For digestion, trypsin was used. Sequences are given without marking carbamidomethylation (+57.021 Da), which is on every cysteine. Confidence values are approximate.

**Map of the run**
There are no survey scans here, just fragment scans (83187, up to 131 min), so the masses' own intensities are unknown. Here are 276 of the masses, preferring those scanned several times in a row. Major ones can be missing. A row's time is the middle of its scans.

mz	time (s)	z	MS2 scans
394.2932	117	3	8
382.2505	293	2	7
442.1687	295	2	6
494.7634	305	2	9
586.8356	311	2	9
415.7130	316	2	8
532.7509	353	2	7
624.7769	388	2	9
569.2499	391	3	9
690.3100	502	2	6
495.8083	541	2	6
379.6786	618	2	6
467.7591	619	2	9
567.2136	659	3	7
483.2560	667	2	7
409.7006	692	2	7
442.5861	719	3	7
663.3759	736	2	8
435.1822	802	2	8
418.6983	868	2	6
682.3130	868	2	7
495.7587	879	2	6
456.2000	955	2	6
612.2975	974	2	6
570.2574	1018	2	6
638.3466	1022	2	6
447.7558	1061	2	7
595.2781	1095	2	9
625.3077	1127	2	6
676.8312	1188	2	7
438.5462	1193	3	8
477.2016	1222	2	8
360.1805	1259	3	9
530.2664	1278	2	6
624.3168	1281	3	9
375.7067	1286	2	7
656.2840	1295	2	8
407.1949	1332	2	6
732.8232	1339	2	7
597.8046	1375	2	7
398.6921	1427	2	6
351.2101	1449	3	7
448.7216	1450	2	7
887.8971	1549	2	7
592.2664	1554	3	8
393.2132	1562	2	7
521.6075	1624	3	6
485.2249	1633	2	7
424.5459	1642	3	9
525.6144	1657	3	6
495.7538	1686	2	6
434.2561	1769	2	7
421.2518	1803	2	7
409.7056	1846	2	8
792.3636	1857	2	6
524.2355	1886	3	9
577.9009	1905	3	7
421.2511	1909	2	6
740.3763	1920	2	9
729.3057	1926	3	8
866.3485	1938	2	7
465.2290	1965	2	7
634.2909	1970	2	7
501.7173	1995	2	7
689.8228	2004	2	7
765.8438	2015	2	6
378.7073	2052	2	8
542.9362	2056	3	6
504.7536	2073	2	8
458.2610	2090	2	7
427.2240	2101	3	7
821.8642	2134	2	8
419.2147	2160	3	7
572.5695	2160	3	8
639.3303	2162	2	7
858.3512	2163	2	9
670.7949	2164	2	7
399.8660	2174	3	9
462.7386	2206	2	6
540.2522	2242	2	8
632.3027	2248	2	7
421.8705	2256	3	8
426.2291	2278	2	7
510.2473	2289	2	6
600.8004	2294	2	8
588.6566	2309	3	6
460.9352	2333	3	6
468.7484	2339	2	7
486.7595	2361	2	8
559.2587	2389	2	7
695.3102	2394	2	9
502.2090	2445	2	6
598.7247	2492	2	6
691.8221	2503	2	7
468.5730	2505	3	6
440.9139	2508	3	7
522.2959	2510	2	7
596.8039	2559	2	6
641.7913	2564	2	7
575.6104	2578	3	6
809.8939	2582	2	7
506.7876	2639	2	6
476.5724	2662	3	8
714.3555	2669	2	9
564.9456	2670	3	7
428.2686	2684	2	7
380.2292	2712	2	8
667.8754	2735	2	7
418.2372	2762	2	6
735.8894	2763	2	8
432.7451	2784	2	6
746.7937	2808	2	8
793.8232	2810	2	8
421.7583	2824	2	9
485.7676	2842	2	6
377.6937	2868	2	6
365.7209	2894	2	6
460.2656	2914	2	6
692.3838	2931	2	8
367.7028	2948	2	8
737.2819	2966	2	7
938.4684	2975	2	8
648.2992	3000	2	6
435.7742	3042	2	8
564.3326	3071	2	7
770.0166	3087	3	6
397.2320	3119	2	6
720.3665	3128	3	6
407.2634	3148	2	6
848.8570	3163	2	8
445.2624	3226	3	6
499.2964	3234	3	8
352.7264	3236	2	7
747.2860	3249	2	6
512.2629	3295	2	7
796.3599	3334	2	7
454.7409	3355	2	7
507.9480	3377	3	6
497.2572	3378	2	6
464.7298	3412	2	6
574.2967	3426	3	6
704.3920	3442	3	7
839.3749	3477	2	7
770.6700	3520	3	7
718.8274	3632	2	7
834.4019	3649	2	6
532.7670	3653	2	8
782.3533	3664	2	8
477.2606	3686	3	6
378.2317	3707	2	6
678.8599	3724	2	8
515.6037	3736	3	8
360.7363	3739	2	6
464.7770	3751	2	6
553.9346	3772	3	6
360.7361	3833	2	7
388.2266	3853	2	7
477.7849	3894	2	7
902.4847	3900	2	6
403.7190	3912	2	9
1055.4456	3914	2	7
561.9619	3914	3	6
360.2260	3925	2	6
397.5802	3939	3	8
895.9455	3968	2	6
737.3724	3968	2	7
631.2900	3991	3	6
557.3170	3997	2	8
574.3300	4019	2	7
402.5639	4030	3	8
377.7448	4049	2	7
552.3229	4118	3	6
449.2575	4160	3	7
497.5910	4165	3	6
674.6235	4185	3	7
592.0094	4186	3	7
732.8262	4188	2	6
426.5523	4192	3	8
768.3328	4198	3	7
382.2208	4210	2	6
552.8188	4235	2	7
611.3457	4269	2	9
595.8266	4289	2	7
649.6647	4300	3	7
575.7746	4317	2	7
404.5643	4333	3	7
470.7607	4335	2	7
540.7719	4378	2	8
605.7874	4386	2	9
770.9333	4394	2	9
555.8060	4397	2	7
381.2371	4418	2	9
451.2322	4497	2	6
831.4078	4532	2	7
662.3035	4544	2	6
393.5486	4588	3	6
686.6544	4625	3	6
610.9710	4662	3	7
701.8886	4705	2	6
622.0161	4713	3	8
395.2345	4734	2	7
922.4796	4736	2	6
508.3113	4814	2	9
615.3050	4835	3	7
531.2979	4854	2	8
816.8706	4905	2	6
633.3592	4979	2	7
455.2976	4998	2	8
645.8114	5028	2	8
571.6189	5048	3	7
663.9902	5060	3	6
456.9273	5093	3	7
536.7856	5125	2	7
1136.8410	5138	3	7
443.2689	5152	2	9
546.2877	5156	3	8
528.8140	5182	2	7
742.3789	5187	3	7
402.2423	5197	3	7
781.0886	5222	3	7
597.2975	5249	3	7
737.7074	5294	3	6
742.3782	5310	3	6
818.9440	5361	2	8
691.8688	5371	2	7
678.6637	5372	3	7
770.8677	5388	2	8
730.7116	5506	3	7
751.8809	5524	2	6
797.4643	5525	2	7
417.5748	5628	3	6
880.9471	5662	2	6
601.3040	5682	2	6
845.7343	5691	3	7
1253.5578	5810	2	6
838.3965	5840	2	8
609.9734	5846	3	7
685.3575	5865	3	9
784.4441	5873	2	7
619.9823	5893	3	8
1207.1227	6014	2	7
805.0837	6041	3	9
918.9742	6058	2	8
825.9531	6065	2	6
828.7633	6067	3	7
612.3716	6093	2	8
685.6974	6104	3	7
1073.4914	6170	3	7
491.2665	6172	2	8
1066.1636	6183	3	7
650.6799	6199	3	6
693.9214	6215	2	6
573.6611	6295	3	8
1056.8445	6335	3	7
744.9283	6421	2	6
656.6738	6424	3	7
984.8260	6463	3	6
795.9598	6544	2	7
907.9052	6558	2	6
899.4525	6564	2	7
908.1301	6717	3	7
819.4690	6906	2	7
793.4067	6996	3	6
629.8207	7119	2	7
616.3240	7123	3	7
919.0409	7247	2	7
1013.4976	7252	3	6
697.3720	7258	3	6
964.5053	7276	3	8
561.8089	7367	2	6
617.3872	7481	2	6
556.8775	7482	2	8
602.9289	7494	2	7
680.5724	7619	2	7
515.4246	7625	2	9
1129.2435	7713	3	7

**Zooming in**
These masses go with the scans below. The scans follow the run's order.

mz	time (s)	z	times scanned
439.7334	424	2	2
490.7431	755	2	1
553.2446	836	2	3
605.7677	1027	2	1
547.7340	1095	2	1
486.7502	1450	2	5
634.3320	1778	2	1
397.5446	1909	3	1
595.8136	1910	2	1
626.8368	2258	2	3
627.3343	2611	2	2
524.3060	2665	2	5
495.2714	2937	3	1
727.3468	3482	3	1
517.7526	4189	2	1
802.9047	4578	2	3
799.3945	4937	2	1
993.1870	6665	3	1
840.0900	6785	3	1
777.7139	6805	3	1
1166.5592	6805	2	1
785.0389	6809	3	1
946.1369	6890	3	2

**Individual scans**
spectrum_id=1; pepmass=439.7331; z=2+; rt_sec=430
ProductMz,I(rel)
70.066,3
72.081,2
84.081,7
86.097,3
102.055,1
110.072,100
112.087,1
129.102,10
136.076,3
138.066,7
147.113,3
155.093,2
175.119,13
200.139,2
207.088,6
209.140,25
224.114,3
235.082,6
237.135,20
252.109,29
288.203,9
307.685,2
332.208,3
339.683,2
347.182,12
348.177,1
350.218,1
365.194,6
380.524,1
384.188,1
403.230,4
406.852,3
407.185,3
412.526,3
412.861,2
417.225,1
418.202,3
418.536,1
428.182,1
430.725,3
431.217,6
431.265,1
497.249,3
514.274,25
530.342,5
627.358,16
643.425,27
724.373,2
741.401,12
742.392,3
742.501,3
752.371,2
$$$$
Annotation: 175.119 y1 +R, 417.225 y3 +QN, 514.274 y4 +P, 627.358 y5 +L, 741.401 y6 +N, 252.109 b2 +HN, 365.194 b3 +L, 497.249 y4-NH3, 724.373 y6-NH3, 235.082 b2-NH3, 347.182 b3-H2O, 224.114 a2, 430.725 precursor-H2O 2+, 431.217 precursor-NH3 2+, 70.066 Imm-P, 86.097 Imm-L/I, 110.072 Imm-H, 112.087 Imm-R-NH3
Putative peptide: HNLPQNR
Assignment confidence: confident, 98%

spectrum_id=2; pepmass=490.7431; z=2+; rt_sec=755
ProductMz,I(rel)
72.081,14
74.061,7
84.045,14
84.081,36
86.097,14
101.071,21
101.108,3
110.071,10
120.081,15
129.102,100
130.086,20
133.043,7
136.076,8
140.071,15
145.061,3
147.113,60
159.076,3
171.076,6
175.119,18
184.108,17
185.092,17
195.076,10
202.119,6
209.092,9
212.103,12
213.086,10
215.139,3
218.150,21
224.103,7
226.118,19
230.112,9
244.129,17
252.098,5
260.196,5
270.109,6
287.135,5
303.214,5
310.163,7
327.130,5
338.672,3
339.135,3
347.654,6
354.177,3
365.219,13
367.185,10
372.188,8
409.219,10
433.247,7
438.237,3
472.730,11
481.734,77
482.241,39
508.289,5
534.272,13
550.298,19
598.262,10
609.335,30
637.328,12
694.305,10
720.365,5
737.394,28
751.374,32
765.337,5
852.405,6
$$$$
Annotation: 147.113 y1 +K, 218.150 y2 +A, 365.219 y3 +F, 550.298 y5 +GQ, 637.328 y6 +S, 751.374 y8 +GG, 230.112 b2 +QT, 287.135 b3 +G, 129.102 y1-H2O, 130.086 y1-NH3, 310.163 y6-H2O 2+, 338.672 y7-H2O 2+, 367.185 y8-H2O 2+, 212.103 b2-H2O, 213.086 b2-NH3, 270.109 b3-NH3, 327.130 b4-NH3, 598.262 b7-H2O, 101.071 a1, 202.119 a2, 481.734 precursor-H2O 2+, 145.061 int(GS), 159.076 int(TG), 74.061 Imm-T, 84.045 Imm-Q-NH3, 84.081 Imm-K-NH3, 101.108 Imm-K, 120.081 Imm-F
Putative peptide: QTGGSGQFAK
Assignment confidence: confident, 99%

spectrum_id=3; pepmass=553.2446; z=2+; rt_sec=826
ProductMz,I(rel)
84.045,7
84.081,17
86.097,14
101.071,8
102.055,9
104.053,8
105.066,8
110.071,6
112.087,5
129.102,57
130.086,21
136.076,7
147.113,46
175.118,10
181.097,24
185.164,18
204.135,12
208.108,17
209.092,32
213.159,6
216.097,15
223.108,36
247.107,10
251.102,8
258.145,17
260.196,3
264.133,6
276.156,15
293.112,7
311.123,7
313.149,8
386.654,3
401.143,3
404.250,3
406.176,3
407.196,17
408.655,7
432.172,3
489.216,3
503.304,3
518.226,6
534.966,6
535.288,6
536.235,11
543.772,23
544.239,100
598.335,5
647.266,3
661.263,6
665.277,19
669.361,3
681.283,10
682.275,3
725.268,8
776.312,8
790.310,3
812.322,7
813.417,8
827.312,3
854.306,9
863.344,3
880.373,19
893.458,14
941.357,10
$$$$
Annotation: 147.113 y1 +K, 276.156 y2 +E, 407.196 y3 +M, 536.235 y4 +E, 665.277 y5 +E, 880.373 y7 +SQ, 489.216 y8 2+ +P, 313.149 b3 +QPS, 129.102 y1-H2O, 130.086 y1-NH3, 258.145 y2-H2O, 518.226 y4-H2O, 647.266 y5-H2O, 776.312 y6-NH3, 863.344 y7-NH3, 432.172 y7-NH3 2+, 208.108 b2-H2O, 209.092 b2-NH3, 681.283 b6-H2O, 682.275 b6-NH3, 812.322 b7-H2O, 941.357 b8-H2O, 101.071 a1, 544.239 precursor-H2O 2+, 216.097 int(SQ), 84.045 Imm-E-H2O, 84.081 Imm-K-NH3, 102.055 Imm-E, 104.053 Imm-M
Putative peptide: QPSQEEMEK
Assignment confidence: confident, 99%

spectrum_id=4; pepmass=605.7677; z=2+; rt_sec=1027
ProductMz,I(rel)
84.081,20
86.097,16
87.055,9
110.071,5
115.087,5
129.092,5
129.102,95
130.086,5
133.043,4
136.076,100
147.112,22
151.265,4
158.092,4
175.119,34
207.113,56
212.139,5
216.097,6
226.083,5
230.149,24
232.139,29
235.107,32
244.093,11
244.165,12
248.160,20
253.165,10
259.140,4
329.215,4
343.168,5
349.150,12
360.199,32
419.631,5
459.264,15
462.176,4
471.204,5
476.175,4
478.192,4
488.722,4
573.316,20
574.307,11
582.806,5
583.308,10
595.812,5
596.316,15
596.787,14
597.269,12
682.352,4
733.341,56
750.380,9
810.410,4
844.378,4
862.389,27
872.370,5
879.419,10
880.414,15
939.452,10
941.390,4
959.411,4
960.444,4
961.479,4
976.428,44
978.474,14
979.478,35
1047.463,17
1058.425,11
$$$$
Annotation: 175.119 y1 +R, 232.139 y2 +G, 360.199 y3 +Q, 459.264 y4 +V, 573.316 y5 +N, 733.341 y6 +C, 862.389 y7 +E, 976.428 y8 +N, 488.722 y8 2+, 1047.463 y9 +A, 235.107 b2 +YA, 349.150 b3 +N, 478.192 b4 +E, 158.092 y1-NH3, 343.168 y3-NH3, 844.378 y7-H2O, 959.411 y8-NH3, 207.113 a2, 216.097 int(NE-CO), 226.083 int(NE-H2O), 244.093 int(NE), 87.055 Imm-N, 133.043 Imm-C(cam), 136.076 Imm-Y
Putative peptide: YANECNVQGR
Assignment confidence: confident, 99%

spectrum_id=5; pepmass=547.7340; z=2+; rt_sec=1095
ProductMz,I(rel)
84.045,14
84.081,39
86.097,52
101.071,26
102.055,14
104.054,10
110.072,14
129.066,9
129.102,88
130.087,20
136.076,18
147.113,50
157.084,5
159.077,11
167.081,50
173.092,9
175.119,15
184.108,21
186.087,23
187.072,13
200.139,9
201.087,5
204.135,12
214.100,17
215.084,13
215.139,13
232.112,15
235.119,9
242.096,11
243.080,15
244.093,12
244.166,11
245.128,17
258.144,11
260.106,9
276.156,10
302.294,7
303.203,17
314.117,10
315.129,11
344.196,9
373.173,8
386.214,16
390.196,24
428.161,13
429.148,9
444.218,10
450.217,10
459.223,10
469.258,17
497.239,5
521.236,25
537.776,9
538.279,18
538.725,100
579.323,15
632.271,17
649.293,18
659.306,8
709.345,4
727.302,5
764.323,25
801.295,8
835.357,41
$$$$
Annotation: 147.113 y1 +K, 276.156 y2 +E, 390.196 y3 +N, 521.236 y4 +M, 649.293 y5 +Q, 764.323 y6 +D, 835.357 y7 +A, 260.106 b2 +QM, 129.102 y1-H2O, 130.087 y1-NH3, 258.144 y2-H2O, 373.173 y3-NH3, 632.271 y5-NH3, 242.096 b2-H2O, 243.080 b2-NH3, 314.117 b3-NH3, 428.161 b4-H2O, 429.148 b4-NH3, 801.295 b7-H2O, 101.071 a1, 232.112 a2, 538.725 precursor-H2O 2+, 159.077 int(AD-CO), 187.072 int(AD), 244.093 int(DQ), 315.129 int(ADQ), 84.045 Imm-E-H2O, 84.081 Imm-K-NH3, 102.055 Imm-E, 104.054 Imm-M
Putative peptide: QMADQMNEK
Assignment confidence: confident, 99%

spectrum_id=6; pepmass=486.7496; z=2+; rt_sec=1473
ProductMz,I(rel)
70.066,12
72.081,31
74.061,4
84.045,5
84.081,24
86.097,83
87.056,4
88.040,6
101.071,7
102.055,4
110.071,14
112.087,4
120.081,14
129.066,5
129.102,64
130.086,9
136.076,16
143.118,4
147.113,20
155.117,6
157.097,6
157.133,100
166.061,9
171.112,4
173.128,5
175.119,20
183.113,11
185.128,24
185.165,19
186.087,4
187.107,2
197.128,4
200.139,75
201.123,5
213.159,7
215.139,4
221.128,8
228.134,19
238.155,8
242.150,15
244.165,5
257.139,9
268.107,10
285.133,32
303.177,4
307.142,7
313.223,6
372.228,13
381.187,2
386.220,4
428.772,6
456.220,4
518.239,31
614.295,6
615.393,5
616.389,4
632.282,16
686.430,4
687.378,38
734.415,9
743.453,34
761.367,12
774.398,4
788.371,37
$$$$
Annotation: 147.113 y1 +K, 307.142 y2 +C, 518.239 y4 +PN, 632.282 y5 +N, 788.371 y7 +GV, 185.128 b2 +AI, 242.150 b3 +G, 129.102 y1-H2O, 130.086 y1-NH3, 157.133 a2, 70.066 Imm-P, 72.081 Imm-V, 84.081 Imm-K-NH3, 86.097 Imm-L/I, 87.056 Imm-N
Putative peptide: AIGVNPNCK
Assignment confidence: confident, 99%

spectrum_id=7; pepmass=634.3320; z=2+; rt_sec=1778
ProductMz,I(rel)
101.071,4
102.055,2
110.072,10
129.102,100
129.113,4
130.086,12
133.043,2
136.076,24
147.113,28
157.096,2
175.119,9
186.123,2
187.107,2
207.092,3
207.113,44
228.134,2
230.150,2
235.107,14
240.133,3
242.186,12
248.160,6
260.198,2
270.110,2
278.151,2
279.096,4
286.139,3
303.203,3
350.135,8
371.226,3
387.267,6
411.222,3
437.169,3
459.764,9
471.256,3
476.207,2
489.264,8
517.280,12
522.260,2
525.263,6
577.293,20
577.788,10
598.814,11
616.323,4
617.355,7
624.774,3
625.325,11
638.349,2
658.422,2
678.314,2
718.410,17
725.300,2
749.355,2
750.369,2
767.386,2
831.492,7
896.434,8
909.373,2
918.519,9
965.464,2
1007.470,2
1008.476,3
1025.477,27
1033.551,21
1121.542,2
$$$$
Annotation: 147.113 y1 +K, 303.203 y3 +GV, 489.264 y5 +GE, 617.355 y6 +K, 718.410 y7 +T, 831.492 y8 +L, 918.519 y9 +S, 459.764 y9 2+, 1033.551 y10 +D, 517.280 y10 2+, 598.814 y11 2+ +Y, 235.107 b2 +AY, 350.135 b3 +D, 437.169 b4 +S, 965.464 b9, 1121.542 b11 +GV, 129.102 y1-H2O, 130.086 y1-NH3, 471.256 y5-H2O, 207.113 a2, 625.325 precursor-H2O 2+, 157.096 int(GV), 186.123 int(KG), 230.150 int(TK), 279.096 int(YD), 286.139 int(EGV), 102.055 Imm-E, 136.076 Imm-Y
Putative peptide: AYDSLTKGEGVK
Assignment confidence: confident, 99%

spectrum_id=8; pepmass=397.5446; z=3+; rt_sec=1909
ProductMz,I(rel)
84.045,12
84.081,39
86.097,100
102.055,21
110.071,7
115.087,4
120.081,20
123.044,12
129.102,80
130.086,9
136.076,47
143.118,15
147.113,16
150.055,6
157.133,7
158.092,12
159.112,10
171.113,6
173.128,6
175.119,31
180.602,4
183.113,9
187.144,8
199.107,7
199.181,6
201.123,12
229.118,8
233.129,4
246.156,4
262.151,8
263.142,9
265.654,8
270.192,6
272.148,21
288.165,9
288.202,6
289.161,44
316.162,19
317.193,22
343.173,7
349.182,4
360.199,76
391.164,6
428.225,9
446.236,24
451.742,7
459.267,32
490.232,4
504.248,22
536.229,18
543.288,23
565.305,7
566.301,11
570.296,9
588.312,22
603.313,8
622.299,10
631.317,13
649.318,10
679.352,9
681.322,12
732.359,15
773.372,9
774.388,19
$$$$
Annotation: 175.119 y1 +R, 289.161 y3 +GG, 360.199 y4 +A, 180.602 y4 2+, 459.267 y5 +V, 588.312 y6 +E, 391.164 b3 +M(+15.99)KD, 504.248 b4 +I, 603.313 b5 +V, 732.359 b6 +E, 158.092 y1-NH3, 343.173 y4-NH3, 570.296 y6-H2O, 84.045 Imm-E-H2O, 84.081 Imm-K-NH3, 86.097 Imm-L/I, 102.055 Imm-E
Putative peptide: M(+15.99)KDIVEVAGGR
Assignment confidence: confident, 98%

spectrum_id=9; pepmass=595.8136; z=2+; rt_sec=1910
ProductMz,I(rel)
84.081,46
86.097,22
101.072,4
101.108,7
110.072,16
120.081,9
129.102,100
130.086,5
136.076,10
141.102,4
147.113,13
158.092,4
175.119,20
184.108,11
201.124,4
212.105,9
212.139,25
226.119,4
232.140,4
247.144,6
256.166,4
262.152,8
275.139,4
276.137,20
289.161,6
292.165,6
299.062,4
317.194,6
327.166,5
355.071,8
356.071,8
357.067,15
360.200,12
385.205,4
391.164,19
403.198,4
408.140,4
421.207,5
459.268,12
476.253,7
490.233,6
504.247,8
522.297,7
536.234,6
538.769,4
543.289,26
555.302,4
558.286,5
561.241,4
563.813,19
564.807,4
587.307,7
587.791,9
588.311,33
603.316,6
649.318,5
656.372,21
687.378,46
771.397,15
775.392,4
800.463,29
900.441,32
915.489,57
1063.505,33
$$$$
Same neutral mass as scan 8, at another charge and at about the same time. Shared peaks include scan 8's b3, b4, b5, y1, y3, y4, y5 and y6.
Annotation: 175.119 y1 +R, 232.140 y2 +G, 289.161 y3 +G, 360.200 y4 +A, 459.268 y5 +V, 588.311 y6 +E, 687.378 y7 +V, 800.463 y8 +I, 915.489 y9 +D, 522.297 y10 2+ +K, 276.137 b2 +M(+15.99)K, 391.164 b3 +D, 504.247 b4 +I, 603.316 b5 +V, 158.092 y1-NH3, 212.139 b2-CH4SO, 327.166 b3-CH4SO, 476.253 a4, 563.813 precursor-CH4SO 2+, 84.081 Imm-K-NH3, 86.097 Imm-L/I, 101.108 Imm-K
Putative peptide: M(+15.99)KDIVEVAGGR
Assignment confidence: confident, 99%

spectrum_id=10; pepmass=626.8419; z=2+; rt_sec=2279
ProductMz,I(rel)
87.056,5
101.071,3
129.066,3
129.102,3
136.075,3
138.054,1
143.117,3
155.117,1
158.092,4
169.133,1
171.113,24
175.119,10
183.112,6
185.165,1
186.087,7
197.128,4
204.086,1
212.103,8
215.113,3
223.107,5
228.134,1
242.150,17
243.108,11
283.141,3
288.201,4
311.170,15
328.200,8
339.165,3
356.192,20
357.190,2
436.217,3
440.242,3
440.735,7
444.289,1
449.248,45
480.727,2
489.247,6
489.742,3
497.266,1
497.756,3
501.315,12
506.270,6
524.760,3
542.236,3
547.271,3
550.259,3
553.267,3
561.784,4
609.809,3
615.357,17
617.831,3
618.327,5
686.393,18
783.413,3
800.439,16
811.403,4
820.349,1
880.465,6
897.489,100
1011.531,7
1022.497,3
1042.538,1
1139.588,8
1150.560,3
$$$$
Annotation: 175.119 y1 +R, 288.201 y2 +I, 444.289 y4 +GV, 501.315 y5 +G, 615.357 y6 +N, 686.393 y7 +A, 800.439 y8 +N, 897.489 y9 +P, 449.248 y9 2+, 1011.531 y10 +N, 506.270 y10 2+, 1139.588 y12 +GA, 171.113 b2 +IG, 242.150 b3 +A, 356.192 b4 +N, 158.092 y1-NH3, 783.413 y8-NH3, 880.465 y9-NH3, 440.735 y9-NH3 2+, 497.756 y10-NH3 2+, 561.784 y12-NH3 2+, 339.165 b4-NH3, 436.217 b5-NH3, 550.259 b6-NH3, 143.117 a2, 328.200 a4, 617.831 precursor-H2O 2+, 618.327 precursor-NH3 2+, 101.071 int(GA-CO), 129.066 int(GA), 186.087 int(AN), 212.103 int(NP), 243.108 int(GAN), 283.141 int(ANP), 87.056 Imm-N
Putative peptide: IGANPNANGGVIR
Assignment confidence: confident, 99%

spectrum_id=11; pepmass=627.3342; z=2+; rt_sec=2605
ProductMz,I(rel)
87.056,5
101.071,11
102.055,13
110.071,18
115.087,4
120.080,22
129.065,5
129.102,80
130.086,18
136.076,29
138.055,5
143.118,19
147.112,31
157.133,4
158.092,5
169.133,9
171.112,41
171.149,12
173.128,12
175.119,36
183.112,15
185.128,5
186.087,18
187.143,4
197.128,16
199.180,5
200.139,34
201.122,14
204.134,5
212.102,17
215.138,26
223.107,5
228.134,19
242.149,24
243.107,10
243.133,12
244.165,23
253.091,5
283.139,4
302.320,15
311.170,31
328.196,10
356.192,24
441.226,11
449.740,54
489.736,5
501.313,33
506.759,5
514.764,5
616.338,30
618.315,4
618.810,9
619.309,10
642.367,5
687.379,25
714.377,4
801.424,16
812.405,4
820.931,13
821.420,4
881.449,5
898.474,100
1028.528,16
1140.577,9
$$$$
Against scan 10, the neutral mass is about 0.98 Da heavier. Shared peaks include scan 10's b2, b3, b4, y1 and y5. Moved by the same mass, divided by the ion's charge: scan 10's y6 to 616.338, y7 to 687.379, y8 to 801.424, y9 to 898.474, y9 2+ to 449.740.
Annotation: 175.119 y1 +R, 501.313 y5, 616.338 y6 +N(+0.98), 687.379 y7 +A, 801.424 y8 +N, 898.474 y9 +P, 449.740 y9 2+, 506.759 y10 2+ +N, 1140.577 y12 +GA, 171.112 b2 +IG, 242.149 b3 +A, 356.192 b4 +N, 158.092 y1-NH3, 881.449 y9-NH3, 441.226 y9-NH3 2+, 143.118 a2, 328.196 a4, 101.071 int(GA-CO), 129.065 int(GA), 186.087 int(AN), 212.102 int(NP), 243.107 int(GAN), 283.139 int(ANP), 87.056 Imm-N
Putative peptide: IGANPNAN(+0.98)GGVIR
Assignment confidence: confident, 99%

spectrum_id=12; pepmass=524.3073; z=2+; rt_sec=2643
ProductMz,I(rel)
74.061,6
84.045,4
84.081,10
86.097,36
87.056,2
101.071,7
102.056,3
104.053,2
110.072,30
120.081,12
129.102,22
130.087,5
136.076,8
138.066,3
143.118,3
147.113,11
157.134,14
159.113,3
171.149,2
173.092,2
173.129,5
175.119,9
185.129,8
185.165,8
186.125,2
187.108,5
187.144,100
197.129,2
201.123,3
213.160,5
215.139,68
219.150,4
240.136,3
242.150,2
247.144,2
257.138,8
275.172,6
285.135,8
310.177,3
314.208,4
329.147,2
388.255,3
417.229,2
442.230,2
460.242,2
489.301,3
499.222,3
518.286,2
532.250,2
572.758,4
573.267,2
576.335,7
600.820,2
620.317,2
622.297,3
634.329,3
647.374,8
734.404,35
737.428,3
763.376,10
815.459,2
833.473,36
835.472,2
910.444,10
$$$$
Annotation: 147.113 y1 +K, 275.172 y2 +Q, 388.255 y3 +L, 489.301 y4 +T, 576.335 y5 +S, 647.374 y6 +A, 734.404 y7 +S, 833.473 y8 +V, 215.139 b2 +TL, 314.208 b3 +V, 129.102 y1-H2O, 130.087 y1-NH3, 815.459 y8-H2O, 197.129 b2-H2O, 74.061 a1, 187.144 a2, 159.113 int(VS-CO), 185.165 int(LV-CO), 187.108 int(VS), 213.160 int(LV), 242.150 int(LQ), 84.045 Imm-Q-NH3, 84.081 Imm-K-NH3, 86.097 Imm-L/I, 101.071 Imm-Q
Putative peptide: TLVSASTLQK
Assignment confidence: confident, 99%

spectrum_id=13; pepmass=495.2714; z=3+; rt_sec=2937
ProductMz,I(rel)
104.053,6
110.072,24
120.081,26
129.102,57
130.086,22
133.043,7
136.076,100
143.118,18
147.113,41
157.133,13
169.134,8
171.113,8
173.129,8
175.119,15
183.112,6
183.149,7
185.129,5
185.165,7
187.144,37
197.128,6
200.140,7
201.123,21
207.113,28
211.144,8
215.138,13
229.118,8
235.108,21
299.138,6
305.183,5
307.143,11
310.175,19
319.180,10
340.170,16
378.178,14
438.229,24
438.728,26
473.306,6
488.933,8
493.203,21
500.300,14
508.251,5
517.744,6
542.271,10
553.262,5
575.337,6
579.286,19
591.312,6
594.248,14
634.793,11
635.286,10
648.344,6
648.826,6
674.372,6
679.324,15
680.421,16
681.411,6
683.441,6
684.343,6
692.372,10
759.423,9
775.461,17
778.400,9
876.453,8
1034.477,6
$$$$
Annotation: 147.113 y1 +K, 575.337 y5, 759.423 y7 +PS, 500.300 b4, 319.180 b5 2+ +H, 129.102 y1-H2O, 130.086 y1-NH3, 310.175 b5-H2O 2+, 488.933 precursor-H2O 3+, 110.072 Imm-H, 120.081 Imm-F
Putative peptide: RFPVHSPSIDSIK with an M+1 precursor
Assignment confidence: leaning, 70%

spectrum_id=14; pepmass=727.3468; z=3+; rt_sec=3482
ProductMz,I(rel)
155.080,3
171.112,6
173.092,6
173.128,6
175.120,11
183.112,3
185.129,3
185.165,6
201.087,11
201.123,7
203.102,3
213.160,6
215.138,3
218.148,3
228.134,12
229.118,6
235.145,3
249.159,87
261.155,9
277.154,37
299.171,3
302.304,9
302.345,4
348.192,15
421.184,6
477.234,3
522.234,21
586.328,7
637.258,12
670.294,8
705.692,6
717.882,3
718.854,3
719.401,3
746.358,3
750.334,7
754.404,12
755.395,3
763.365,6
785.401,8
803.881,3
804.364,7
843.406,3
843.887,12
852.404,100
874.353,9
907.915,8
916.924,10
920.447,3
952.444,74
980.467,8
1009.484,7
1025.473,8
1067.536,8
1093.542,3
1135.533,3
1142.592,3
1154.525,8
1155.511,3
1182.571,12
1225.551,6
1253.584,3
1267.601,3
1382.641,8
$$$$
Annotation: 261.155 y2 +NK, 421.184 y3 +C, 522.234 y4 +T, 637.258 y5 +D, 920.447 y8 +AVI, 803.881 y15 2+, 852.404 y16 2+ +P, 916.924 y17 2+ +E, 952.444 y18 2+ +A, 277.154 b2 +YI, 348.192 b3 +A, 477.234 b4 +E, 843.406 y16-H2O 2+, 843.887 y16-NH3 2+, 907.915 y17-H2O 2+, 249.159 a2, 155.080 int(PG), 171.112 int(AV), 173.092 int(AE-CO), 185.129 int(IA), 185.165 int(VI-CO), 201.087 int(AE), 201.123 int(ID-CO), 213.160 int(VI), 229.118 int(ID)
Putative peptide: YIAEPGGSVRDDAVIDTCNK
Assignment confidence: confident, 99%

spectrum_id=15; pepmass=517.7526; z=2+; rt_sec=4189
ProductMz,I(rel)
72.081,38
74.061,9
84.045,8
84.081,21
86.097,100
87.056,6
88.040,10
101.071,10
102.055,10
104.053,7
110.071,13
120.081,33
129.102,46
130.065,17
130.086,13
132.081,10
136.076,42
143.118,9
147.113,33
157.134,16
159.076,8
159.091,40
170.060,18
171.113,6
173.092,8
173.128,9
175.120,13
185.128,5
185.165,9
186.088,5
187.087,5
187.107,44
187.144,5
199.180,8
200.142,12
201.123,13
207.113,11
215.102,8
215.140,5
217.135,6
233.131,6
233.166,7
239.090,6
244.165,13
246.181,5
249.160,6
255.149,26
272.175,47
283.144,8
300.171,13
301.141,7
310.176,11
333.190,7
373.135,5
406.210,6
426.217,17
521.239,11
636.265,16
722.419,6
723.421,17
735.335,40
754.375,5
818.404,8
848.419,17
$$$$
Annotation: 147.113 y1 +K, 246.181 y2 +V, 406.210 y3 +C, 521.239 y4 +D, 636.265 y5 +D, 735.335 y6 +V, 848.419 y7 +L, 300.171 b2 +WL, 129.102 y1-H2O, 130.086 y1-NH3, 272.175 a2, 72.081 Imm-V, 84.081 Imm-K-NH3, 86.097 Imm-L/I, 88.040 Imm-D, 159.091 Imm-W
Putative peptide: WLVDDCVK
Assignment confidence: confident, 99%

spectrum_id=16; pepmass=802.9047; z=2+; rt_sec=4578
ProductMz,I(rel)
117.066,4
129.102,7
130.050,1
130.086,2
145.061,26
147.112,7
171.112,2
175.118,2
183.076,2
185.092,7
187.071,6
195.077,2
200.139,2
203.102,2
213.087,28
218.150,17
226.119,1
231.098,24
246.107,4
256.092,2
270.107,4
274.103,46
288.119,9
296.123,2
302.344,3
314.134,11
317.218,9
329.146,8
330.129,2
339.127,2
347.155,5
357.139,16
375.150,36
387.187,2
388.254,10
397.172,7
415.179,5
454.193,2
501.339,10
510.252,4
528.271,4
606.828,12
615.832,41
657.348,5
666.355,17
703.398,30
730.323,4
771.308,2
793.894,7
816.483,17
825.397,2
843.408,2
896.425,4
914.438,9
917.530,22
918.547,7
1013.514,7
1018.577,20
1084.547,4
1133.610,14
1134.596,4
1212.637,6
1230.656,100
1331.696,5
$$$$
Annotation: 147.112 y1 +K, 218.150 y2 +A, 317.218 y3 +V, 388.254 y4 +A, 501.339 y5 +L, 703.398 y7 +SD, 816.483 y8 +I, 917.530 y9 +T, 1018.577 y10 +T, 1133.610 y11 +D, 1230.656 y12 +P, 615.832 y12 2+, 1331.696 y13 +T, 666.355 y13 2+, 145.061 b2 +SG, 274.103 b3 +E, 375.150 b4 +T, 129.102 y1-H2O, 130.086 y1-NH3, 200.139 y2-H2O, 1212.637 y12-H2O, 606.828 y12-H2O 2+, 657.348 y13-H2O 2+, 256.092 b3-H2O, 357.139 b4-H2O, 454.193 b5-H2O, 771.308 b8-H2O, 117.066 a2, 246.107 a3, 347.155 a4, 793.894 precursor-H2O 2+, 171.112 int(AV), 185.092 int(PD-CO), 187.071 int(GE), 203.102 int(TT), 213.087 int(PD), 231.098 int(ET), 270.107 int(GET-H2O), 288.119 int(GET), 296.123 int(TPD-H2O), 314.134 int(TPD), 387.187 int(SDLA), 415.179 int(TPDT)
Putative peptide: SGETPDTTISDLAVAK
Assignment confidence: confident, 99%

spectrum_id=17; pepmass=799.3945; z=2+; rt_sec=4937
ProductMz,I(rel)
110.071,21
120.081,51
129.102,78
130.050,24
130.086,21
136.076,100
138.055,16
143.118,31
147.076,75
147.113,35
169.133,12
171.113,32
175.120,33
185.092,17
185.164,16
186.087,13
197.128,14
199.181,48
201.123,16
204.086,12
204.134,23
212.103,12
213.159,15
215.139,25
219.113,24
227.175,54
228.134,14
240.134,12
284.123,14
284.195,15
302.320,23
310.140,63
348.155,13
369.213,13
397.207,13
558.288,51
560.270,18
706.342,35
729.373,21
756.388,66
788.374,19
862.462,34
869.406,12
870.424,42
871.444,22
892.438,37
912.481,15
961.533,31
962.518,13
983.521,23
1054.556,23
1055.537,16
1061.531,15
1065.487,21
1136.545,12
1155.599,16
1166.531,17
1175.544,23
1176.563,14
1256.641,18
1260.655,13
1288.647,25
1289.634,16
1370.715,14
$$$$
Annotation: 147.076 y1 +Q, 310.140 y2 +Y, 706.342 y6, 869.406 y7 +Y, 729.373 b7, 892.438 b8 +Y, 1175.544 b11 +PEG, 1288.647 b12 +L, 130.050 y1-NH3, 1260.655 a12, 284.123 int(PEG), 397.207 int(PEGL), 560.270 int(PEGLY), 136.076 Imm-Y
Putative peptide: KLTDDGVYPEGLYQ
Assignment confidence: fairly confident, 90%

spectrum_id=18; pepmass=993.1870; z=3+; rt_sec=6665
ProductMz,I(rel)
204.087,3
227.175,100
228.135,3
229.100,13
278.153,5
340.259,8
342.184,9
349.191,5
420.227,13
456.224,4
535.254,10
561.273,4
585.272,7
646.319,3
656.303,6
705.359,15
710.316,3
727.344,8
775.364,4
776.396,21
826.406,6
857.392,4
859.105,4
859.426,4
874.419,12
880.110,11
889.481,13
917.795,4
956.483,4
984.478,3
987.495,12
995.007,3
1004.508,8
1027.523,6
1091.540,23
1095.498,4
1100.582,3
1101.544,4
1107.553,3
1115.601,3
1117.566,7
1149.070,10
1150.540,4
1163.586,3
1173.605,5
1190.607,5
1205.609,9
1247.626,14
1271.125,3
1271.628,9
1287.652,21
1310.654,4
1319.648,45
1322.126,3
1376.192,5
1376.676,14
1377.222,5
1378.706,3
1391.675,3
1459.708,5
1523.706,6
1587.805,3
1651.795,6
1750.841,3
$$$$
Annotation: 278.153 y2 +MK, 349.191 y3 +A, 420.227 y4 +A, 535.254 y5 +D, 705.359 y7 +GI, 776.396 y8 +A, 889.481 y9 +I, 1004.508 y10 +D, 1091.540 y11 +S, 1190.607 y12 +V, 1247.626 y13 +G, 1376.676 y14 +E, 1523.706 y15 +M(+15.99), 1651.795 y16 +K, 826.406 y16 2+, 956.483 y18 2+ +FI, 1027.523 y20 2+ +AA, 1149.070 y22 2+ +NE, 1205.609 y23 2+ +I, 1271.125 y24 2+ +M, 1319.648 y25 2+ +P, 1376.192 y26 2+ +I, 917.795 y26 3+, 227.175 b2 +IL, 340.259 b3 +I, 1459.708 y15-CH4SO, 1587.805 y16-CH4SO, 1173.605 y23-CH4SO 2+, 1287.652 y25-CH4SO 2+, 1310.654 y25-H2O 2+, 228.135 int(IN), 229.100 int(PM), 342.184 int(IPM), 456.224 int(PMIN), 585.272 int(PMINE), 656.303 int(PMINEA), 1271.628 y24 2+ 13C
Putative peptide: ILIPMINEAAFIKM(+15.99)EGVSDIAGIDAAMK
Assignment confidence: confident, 99%

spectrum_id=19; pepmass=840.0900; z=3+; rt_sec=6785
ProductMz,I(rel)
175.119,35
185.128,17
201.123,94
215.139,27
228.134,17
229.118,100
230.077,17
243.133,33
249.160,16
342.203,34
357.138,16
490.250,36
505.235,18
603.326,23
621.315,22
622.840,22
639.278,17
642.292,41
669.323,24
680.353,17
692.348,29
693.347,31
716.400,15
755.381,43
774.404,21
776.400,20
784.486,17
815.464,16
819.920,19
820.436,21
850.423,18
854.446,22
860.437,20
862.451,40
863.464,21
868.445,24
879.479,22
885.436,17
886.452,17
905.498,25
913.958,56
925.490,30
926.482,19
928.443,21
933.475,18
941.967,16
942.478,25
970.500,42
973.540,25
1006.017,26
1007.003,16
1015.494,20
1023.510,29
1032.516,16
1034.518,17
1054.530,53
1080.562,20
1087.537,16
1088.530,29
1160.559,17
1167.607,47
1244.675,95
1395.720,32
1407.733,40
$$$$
Annotation: 175.119 y1 +R, 505.235 y4 +DTN, 642.292 y5 +H, 755.381 y6 +L, 854.446 y7 +V, 925.490 y8 +A, 1054.530 y9 +E, 1167.607 y10 +I, 1395.720 y12 +DI, 776.400 y14 2+ +GV, 819.920 y15 2+ +S, 885.436 y16 2+ +M, 913.958 y17 2+ +G, 970.500 y18 2+ +I, 1006.017 y19 2+ +A, 1087.537 y20 2+ +Y, 1007.003 b20 2+, 342.203 int(DII)
Putative peptide: GATNYAIGMSGVDIIEAVLHDTNR with an M+1 precursor
Assignment confidence: confident, 98%

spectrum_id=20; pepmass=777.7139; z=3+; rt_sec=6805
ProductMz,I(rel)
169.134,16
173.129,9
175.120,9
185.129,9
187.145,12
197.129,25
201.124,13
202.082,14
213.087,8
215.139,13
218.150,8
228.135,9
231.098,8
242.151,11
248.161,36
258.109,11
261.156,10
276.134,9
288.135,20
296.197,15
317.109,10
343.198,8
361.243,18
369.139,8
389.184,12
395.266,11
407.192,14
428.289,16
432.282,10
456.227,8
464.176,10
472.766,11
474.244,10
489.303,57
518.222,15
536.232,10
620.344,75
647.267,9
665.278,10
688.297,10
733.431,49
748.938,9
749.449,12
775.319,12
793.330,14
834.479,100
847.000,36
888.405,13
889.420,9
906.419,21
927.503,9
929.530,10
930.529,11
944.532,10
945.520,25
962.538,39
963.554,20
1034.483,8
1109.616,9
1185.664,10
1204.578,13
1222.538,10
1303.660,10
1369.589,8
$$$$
Annotation: 248.161 y2 +TK, 361.243 y3 +I, 432.282 y4 +A, 489.303 y5 +G, 620.344 y6 +M, 733.431 y7 +L, 834.479 y8 +T, 962.538 y9 +Q, 1109.616 y10 +F, 407.192 b4, 536.232 b5 +E, 665.278 b6 +E, 793.330 b7 +Q, 906.419 b8 +L, 1222.538 b11 +SDN, 1369.589 b12 +F, 944.532 y9-H2O, 945.520 y9-NH3, 472.766 y9-H2O 2+, 288.135 b3-H2O, 389.184 b4-H2O, 518.222 b5-H2O, 647.267 b6-H2O, 775.319 b7-H2O, 888.405 b8-H2O, 173.129 int(LS-CO), 185.129 int(AI), 187.145 int(TL-CO), 197.129 int(TL-H2O), 201.124 int(LS), 213.087 int(TE-H2O), 215.139 int(TL), 231.098 int(TE), 242.151 int(QL), 258.109 int(EQ), 276.134 int(FQ), 317.109 int(SDN), 343.198 int(QTL), 464.176 int(SDNF)
Putative peptide: ASFTEEQLSDNFQTLMGAITK
Assignment confidence: confident, 99%

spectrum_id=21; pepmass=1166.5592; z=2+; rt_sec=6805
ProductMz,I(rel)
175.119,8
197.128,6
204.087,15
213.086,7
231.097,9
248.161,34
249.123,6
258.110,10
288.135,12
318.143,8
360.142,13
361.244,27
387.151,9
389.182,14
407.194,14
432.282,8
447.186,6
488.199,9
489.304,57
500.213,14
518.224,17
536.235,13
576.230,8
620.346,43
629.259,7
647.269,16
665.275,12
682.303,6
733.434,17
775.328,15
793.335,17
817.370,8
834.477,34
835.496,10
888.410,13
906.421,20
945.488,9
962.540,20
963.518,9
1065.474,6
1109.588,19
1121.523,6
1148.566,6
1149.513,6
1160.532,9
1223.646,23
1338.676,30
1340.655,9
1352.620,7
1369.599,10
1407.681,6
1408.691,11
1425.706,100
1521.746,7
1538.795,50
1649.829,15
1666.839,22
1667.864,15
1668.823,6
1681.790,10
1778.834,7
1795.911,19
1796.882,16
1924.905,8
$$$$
Annotation: 248.161 y2 +TK, 361.244 y3 +I, 432.282 y4 +A, 489.304 y5 +G, 620.346 y6 +M, 733.434 y7 +L, 834.477 y8 +T, 962.540 y9 +Q, 1109.588 y10 +F, 1223.646 y11 +N, 1338.676 y12 +D, 1425.706 y13 +S, 1538.795 y14 +L, 1666.839 y15 +Q, 1795.911 y16 +E, 1924.905 y17 +E, 407.194 b4, 536.235 b5 +E, 665.275 b6 +E, 793.335 b7 +Q, 906.421 b8 +L, 1369.599 b12, 1407.681 y13-H2O, 1408.691 y13-NH3, 1521.746 y14-NH3, 1649.829 y15-NH3, 1778.834 y16-NH3, 1121.523 y20-H2O 2+, 288.135 b3-H2O, 389.182 b4-H2O, 518.224 b5-H2O, 647.269 b6-H2O, 775.328 b7-H2O, 888.410 b8-H2O, 213.086 int(TE-H2O), 231.097 int(TE), 249.123 int(FT), 258.110 int(EQ), 360.142 int(TEE), 387.151 int(EEQ), 488.199 int(TEEQ)
Putative peptide: ASFTEEQLSDNFQTLMGAITK with an M+1 precursor
Assignment confidence: confident, 99%

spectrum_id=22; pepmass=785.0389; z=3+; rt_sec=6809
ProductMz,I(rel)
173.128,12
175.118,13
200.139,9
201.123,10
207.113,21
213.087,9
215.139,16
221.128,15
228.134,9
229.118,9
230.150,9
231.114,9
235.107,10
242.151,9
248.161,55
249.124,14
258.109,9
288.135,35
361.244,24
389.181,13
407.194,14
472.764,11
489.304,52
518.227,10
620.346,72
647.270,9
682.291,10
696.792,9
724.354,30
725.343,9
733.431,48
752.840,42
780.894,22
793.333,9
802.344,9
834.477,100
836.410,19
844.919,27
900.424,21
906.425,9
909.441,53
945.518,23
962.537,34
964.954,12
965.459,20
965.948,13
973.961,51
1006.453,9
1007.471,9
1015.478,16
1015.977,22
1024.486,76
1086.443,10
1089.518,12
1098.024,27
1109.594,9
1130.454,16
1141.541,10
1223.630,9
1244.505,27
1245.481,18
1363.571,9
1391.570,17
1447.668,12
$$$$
Against scan 20, the neutral mass is about 21.97 Da heavier. Recurring here: scan 20's y2, y3, y5, y6, y7, y8, y9 and y10. Moved by the same mass: that scan's b11 to 1244.505, b12 to 1391.570.
Annotation: 248.161 y2 +TK, 361.244 y3 +I, 489.304 y5 +GA, 620.346 y6 +M, 733.431 y7 +L, 834.477 y8 +T, 962.537 y9 +Q, 1109.594 y10 +F, 1223.630 y11 +N, 1447.668 y13 +SD(+21.98), 724.354 y13 2+, 780.894 y14 2+ +L, 844.919 y15 2+ +Q, 909.441 y16 2+ +E, 973.961 y17 2+ +E, 1024.486 y18 2+ +T, 1098.024 y19 2+ +F, 1141.541 y20 2+ +S, 407.194 b4, 793.333 b7 +EEQ, 906.425 b8 +L, 1130.454 b10 +SD(+21.98), 1244.505 b11 +N, 1391.570 b12 +F, 230.150 y2-H2O, 945.518 y9-NH3, 472.764 y9-H2O 2+, 836.410 y15-NH3 2+, 900.424 y16-H2O 2+, 964.954 y17-H2O 2+, 965.459 y17-NH3 2+, 1015.478 y18-H2O 2+, 1015.977 y18-NH3 2+, 1089.518 y19-NH3 2+, 288.135 b3-H2O, 389.181 b4-H2O, 518.227 b5-H2O, 647.270 b6-H2O, 1363.571 a12, 173.128 int(LS-CO), 201.123 int(LS), 207.113 int(SF-CO), 215.139 int(TL), 221.128 int(FT-CO), 231.114 int(FT-H2O), 235.107 int(SF), 242.151 int(QL), 249.124 int(FT), 258.109 int(EQ)
Putative peptide: ASFTEEQLSDNFQTLMGAITK plus a sodium ion in place of a proton (+21.982 Da), site not determined
Assignment confidence: fairly confident, 90%

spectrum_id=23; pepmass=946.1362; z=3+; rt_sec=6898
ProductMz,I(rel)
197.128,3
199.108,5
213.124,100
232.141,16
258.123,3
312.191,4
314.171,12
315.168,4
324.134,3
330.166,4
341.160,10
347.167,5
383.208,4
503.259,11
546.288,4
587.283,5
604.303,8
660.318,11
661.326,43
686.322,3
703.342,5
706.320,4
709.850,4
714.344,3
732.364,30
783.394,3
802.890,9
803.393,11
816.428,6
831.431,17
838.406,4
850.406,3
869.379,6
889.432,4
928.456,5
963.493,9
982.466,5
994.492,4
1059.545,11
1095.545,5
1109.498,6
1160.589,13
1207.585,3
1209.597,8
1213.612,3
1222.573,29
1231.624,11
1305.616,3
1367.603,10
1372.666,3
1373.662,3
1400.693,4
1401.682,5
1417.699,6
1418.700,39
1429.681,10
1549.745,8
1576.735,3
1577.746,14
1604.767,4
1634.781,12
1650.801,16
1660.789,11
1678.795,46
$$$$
Annotation: 232.141 y2 +GR, 347.167 y3 +D, 503.259 y5 +GV, 604.303 y6 +T, 661.326 y7 +G, 732.364 y8 +A, 831.431 y9 +V, 1059.545 y11 +LD, 1160.589 y12 +T, 1231.624 y13 +A, 1417.699 y14 +W, 703.342 b6, 816.428 b7 +L, 963.493 b8 +F, 1222.573 b11 +SGD, 1418.700 b13 +PV, 1604.767 b14 +W, 587.283 y6-NH3, 714.344 y8-H2O, 928.456 y10-H2O, 1213.612 y13-H2O, 686.322 b6-NH3, 1400.693 b13-H2O, 1401.682 b13-NH3, 197.128 int(PV), 258.123 int(WA), 315.168 int(GTGV), 330.166 int(TLD), 383.208 int(PVW)
Putative peptide: IPSYNQLFSGDPVWATLDVAGTGVDGR with an M+1 precursor
Assignment confidence: confident, 99%

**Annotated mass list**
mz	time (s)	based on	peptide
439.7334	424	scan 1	HNLPQNR
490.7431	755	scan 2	QTGGSGQFAK
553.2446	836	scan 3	QPSQEEMEK
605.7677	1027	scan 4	YANECNVQGR
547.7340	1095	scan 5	QMADQMNEK
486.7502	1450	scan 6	AIGVNPNCK
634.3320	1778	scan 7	AYDSLTKGEGVK
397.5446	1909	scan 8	M(+15.99)KDIVEVAGGR
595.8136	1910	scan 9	M(+15.99)KDIVEVAGGR
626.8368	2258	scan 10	IGANPNANGGVIR
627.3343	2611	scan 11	IGANPNAN(+0.98)GGVIR
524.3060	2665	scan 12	TLVSASTLQK
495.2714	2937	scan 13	RFPVHSPSIDSIK with an M+1 precursor (uncertain)
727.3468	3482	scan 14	YIAEPGGSVRDDAVIDTCNK
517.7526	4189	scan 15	WLVDDCVK
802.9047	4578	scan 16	SGETPDTTISDLAVAK
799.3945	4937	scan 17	KLTDDGVYPEGLYQ
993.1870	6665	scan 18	ILIPMINEAAFIKM(+15.99)EGVSDIAGIDAAMK
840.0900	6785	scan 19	GATNYAIGMSGVDIIEAVLHDTNR with an M+1 precursor
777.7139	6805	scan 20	ASFTEEQLSDNFQTLMGAITK
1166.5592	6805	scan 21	ASFTEEQLSDNFQTLMGAITK with an M+1 precursor
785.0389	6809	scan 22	ASFTEEQLSDNFQTLMGAITK with a sodium ion in place of a proton (+21.982 Da); the site is not settled
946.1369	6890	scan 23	IPSYNQLFSGDPVWATLDVAGTGVDGR with an M+1 precursor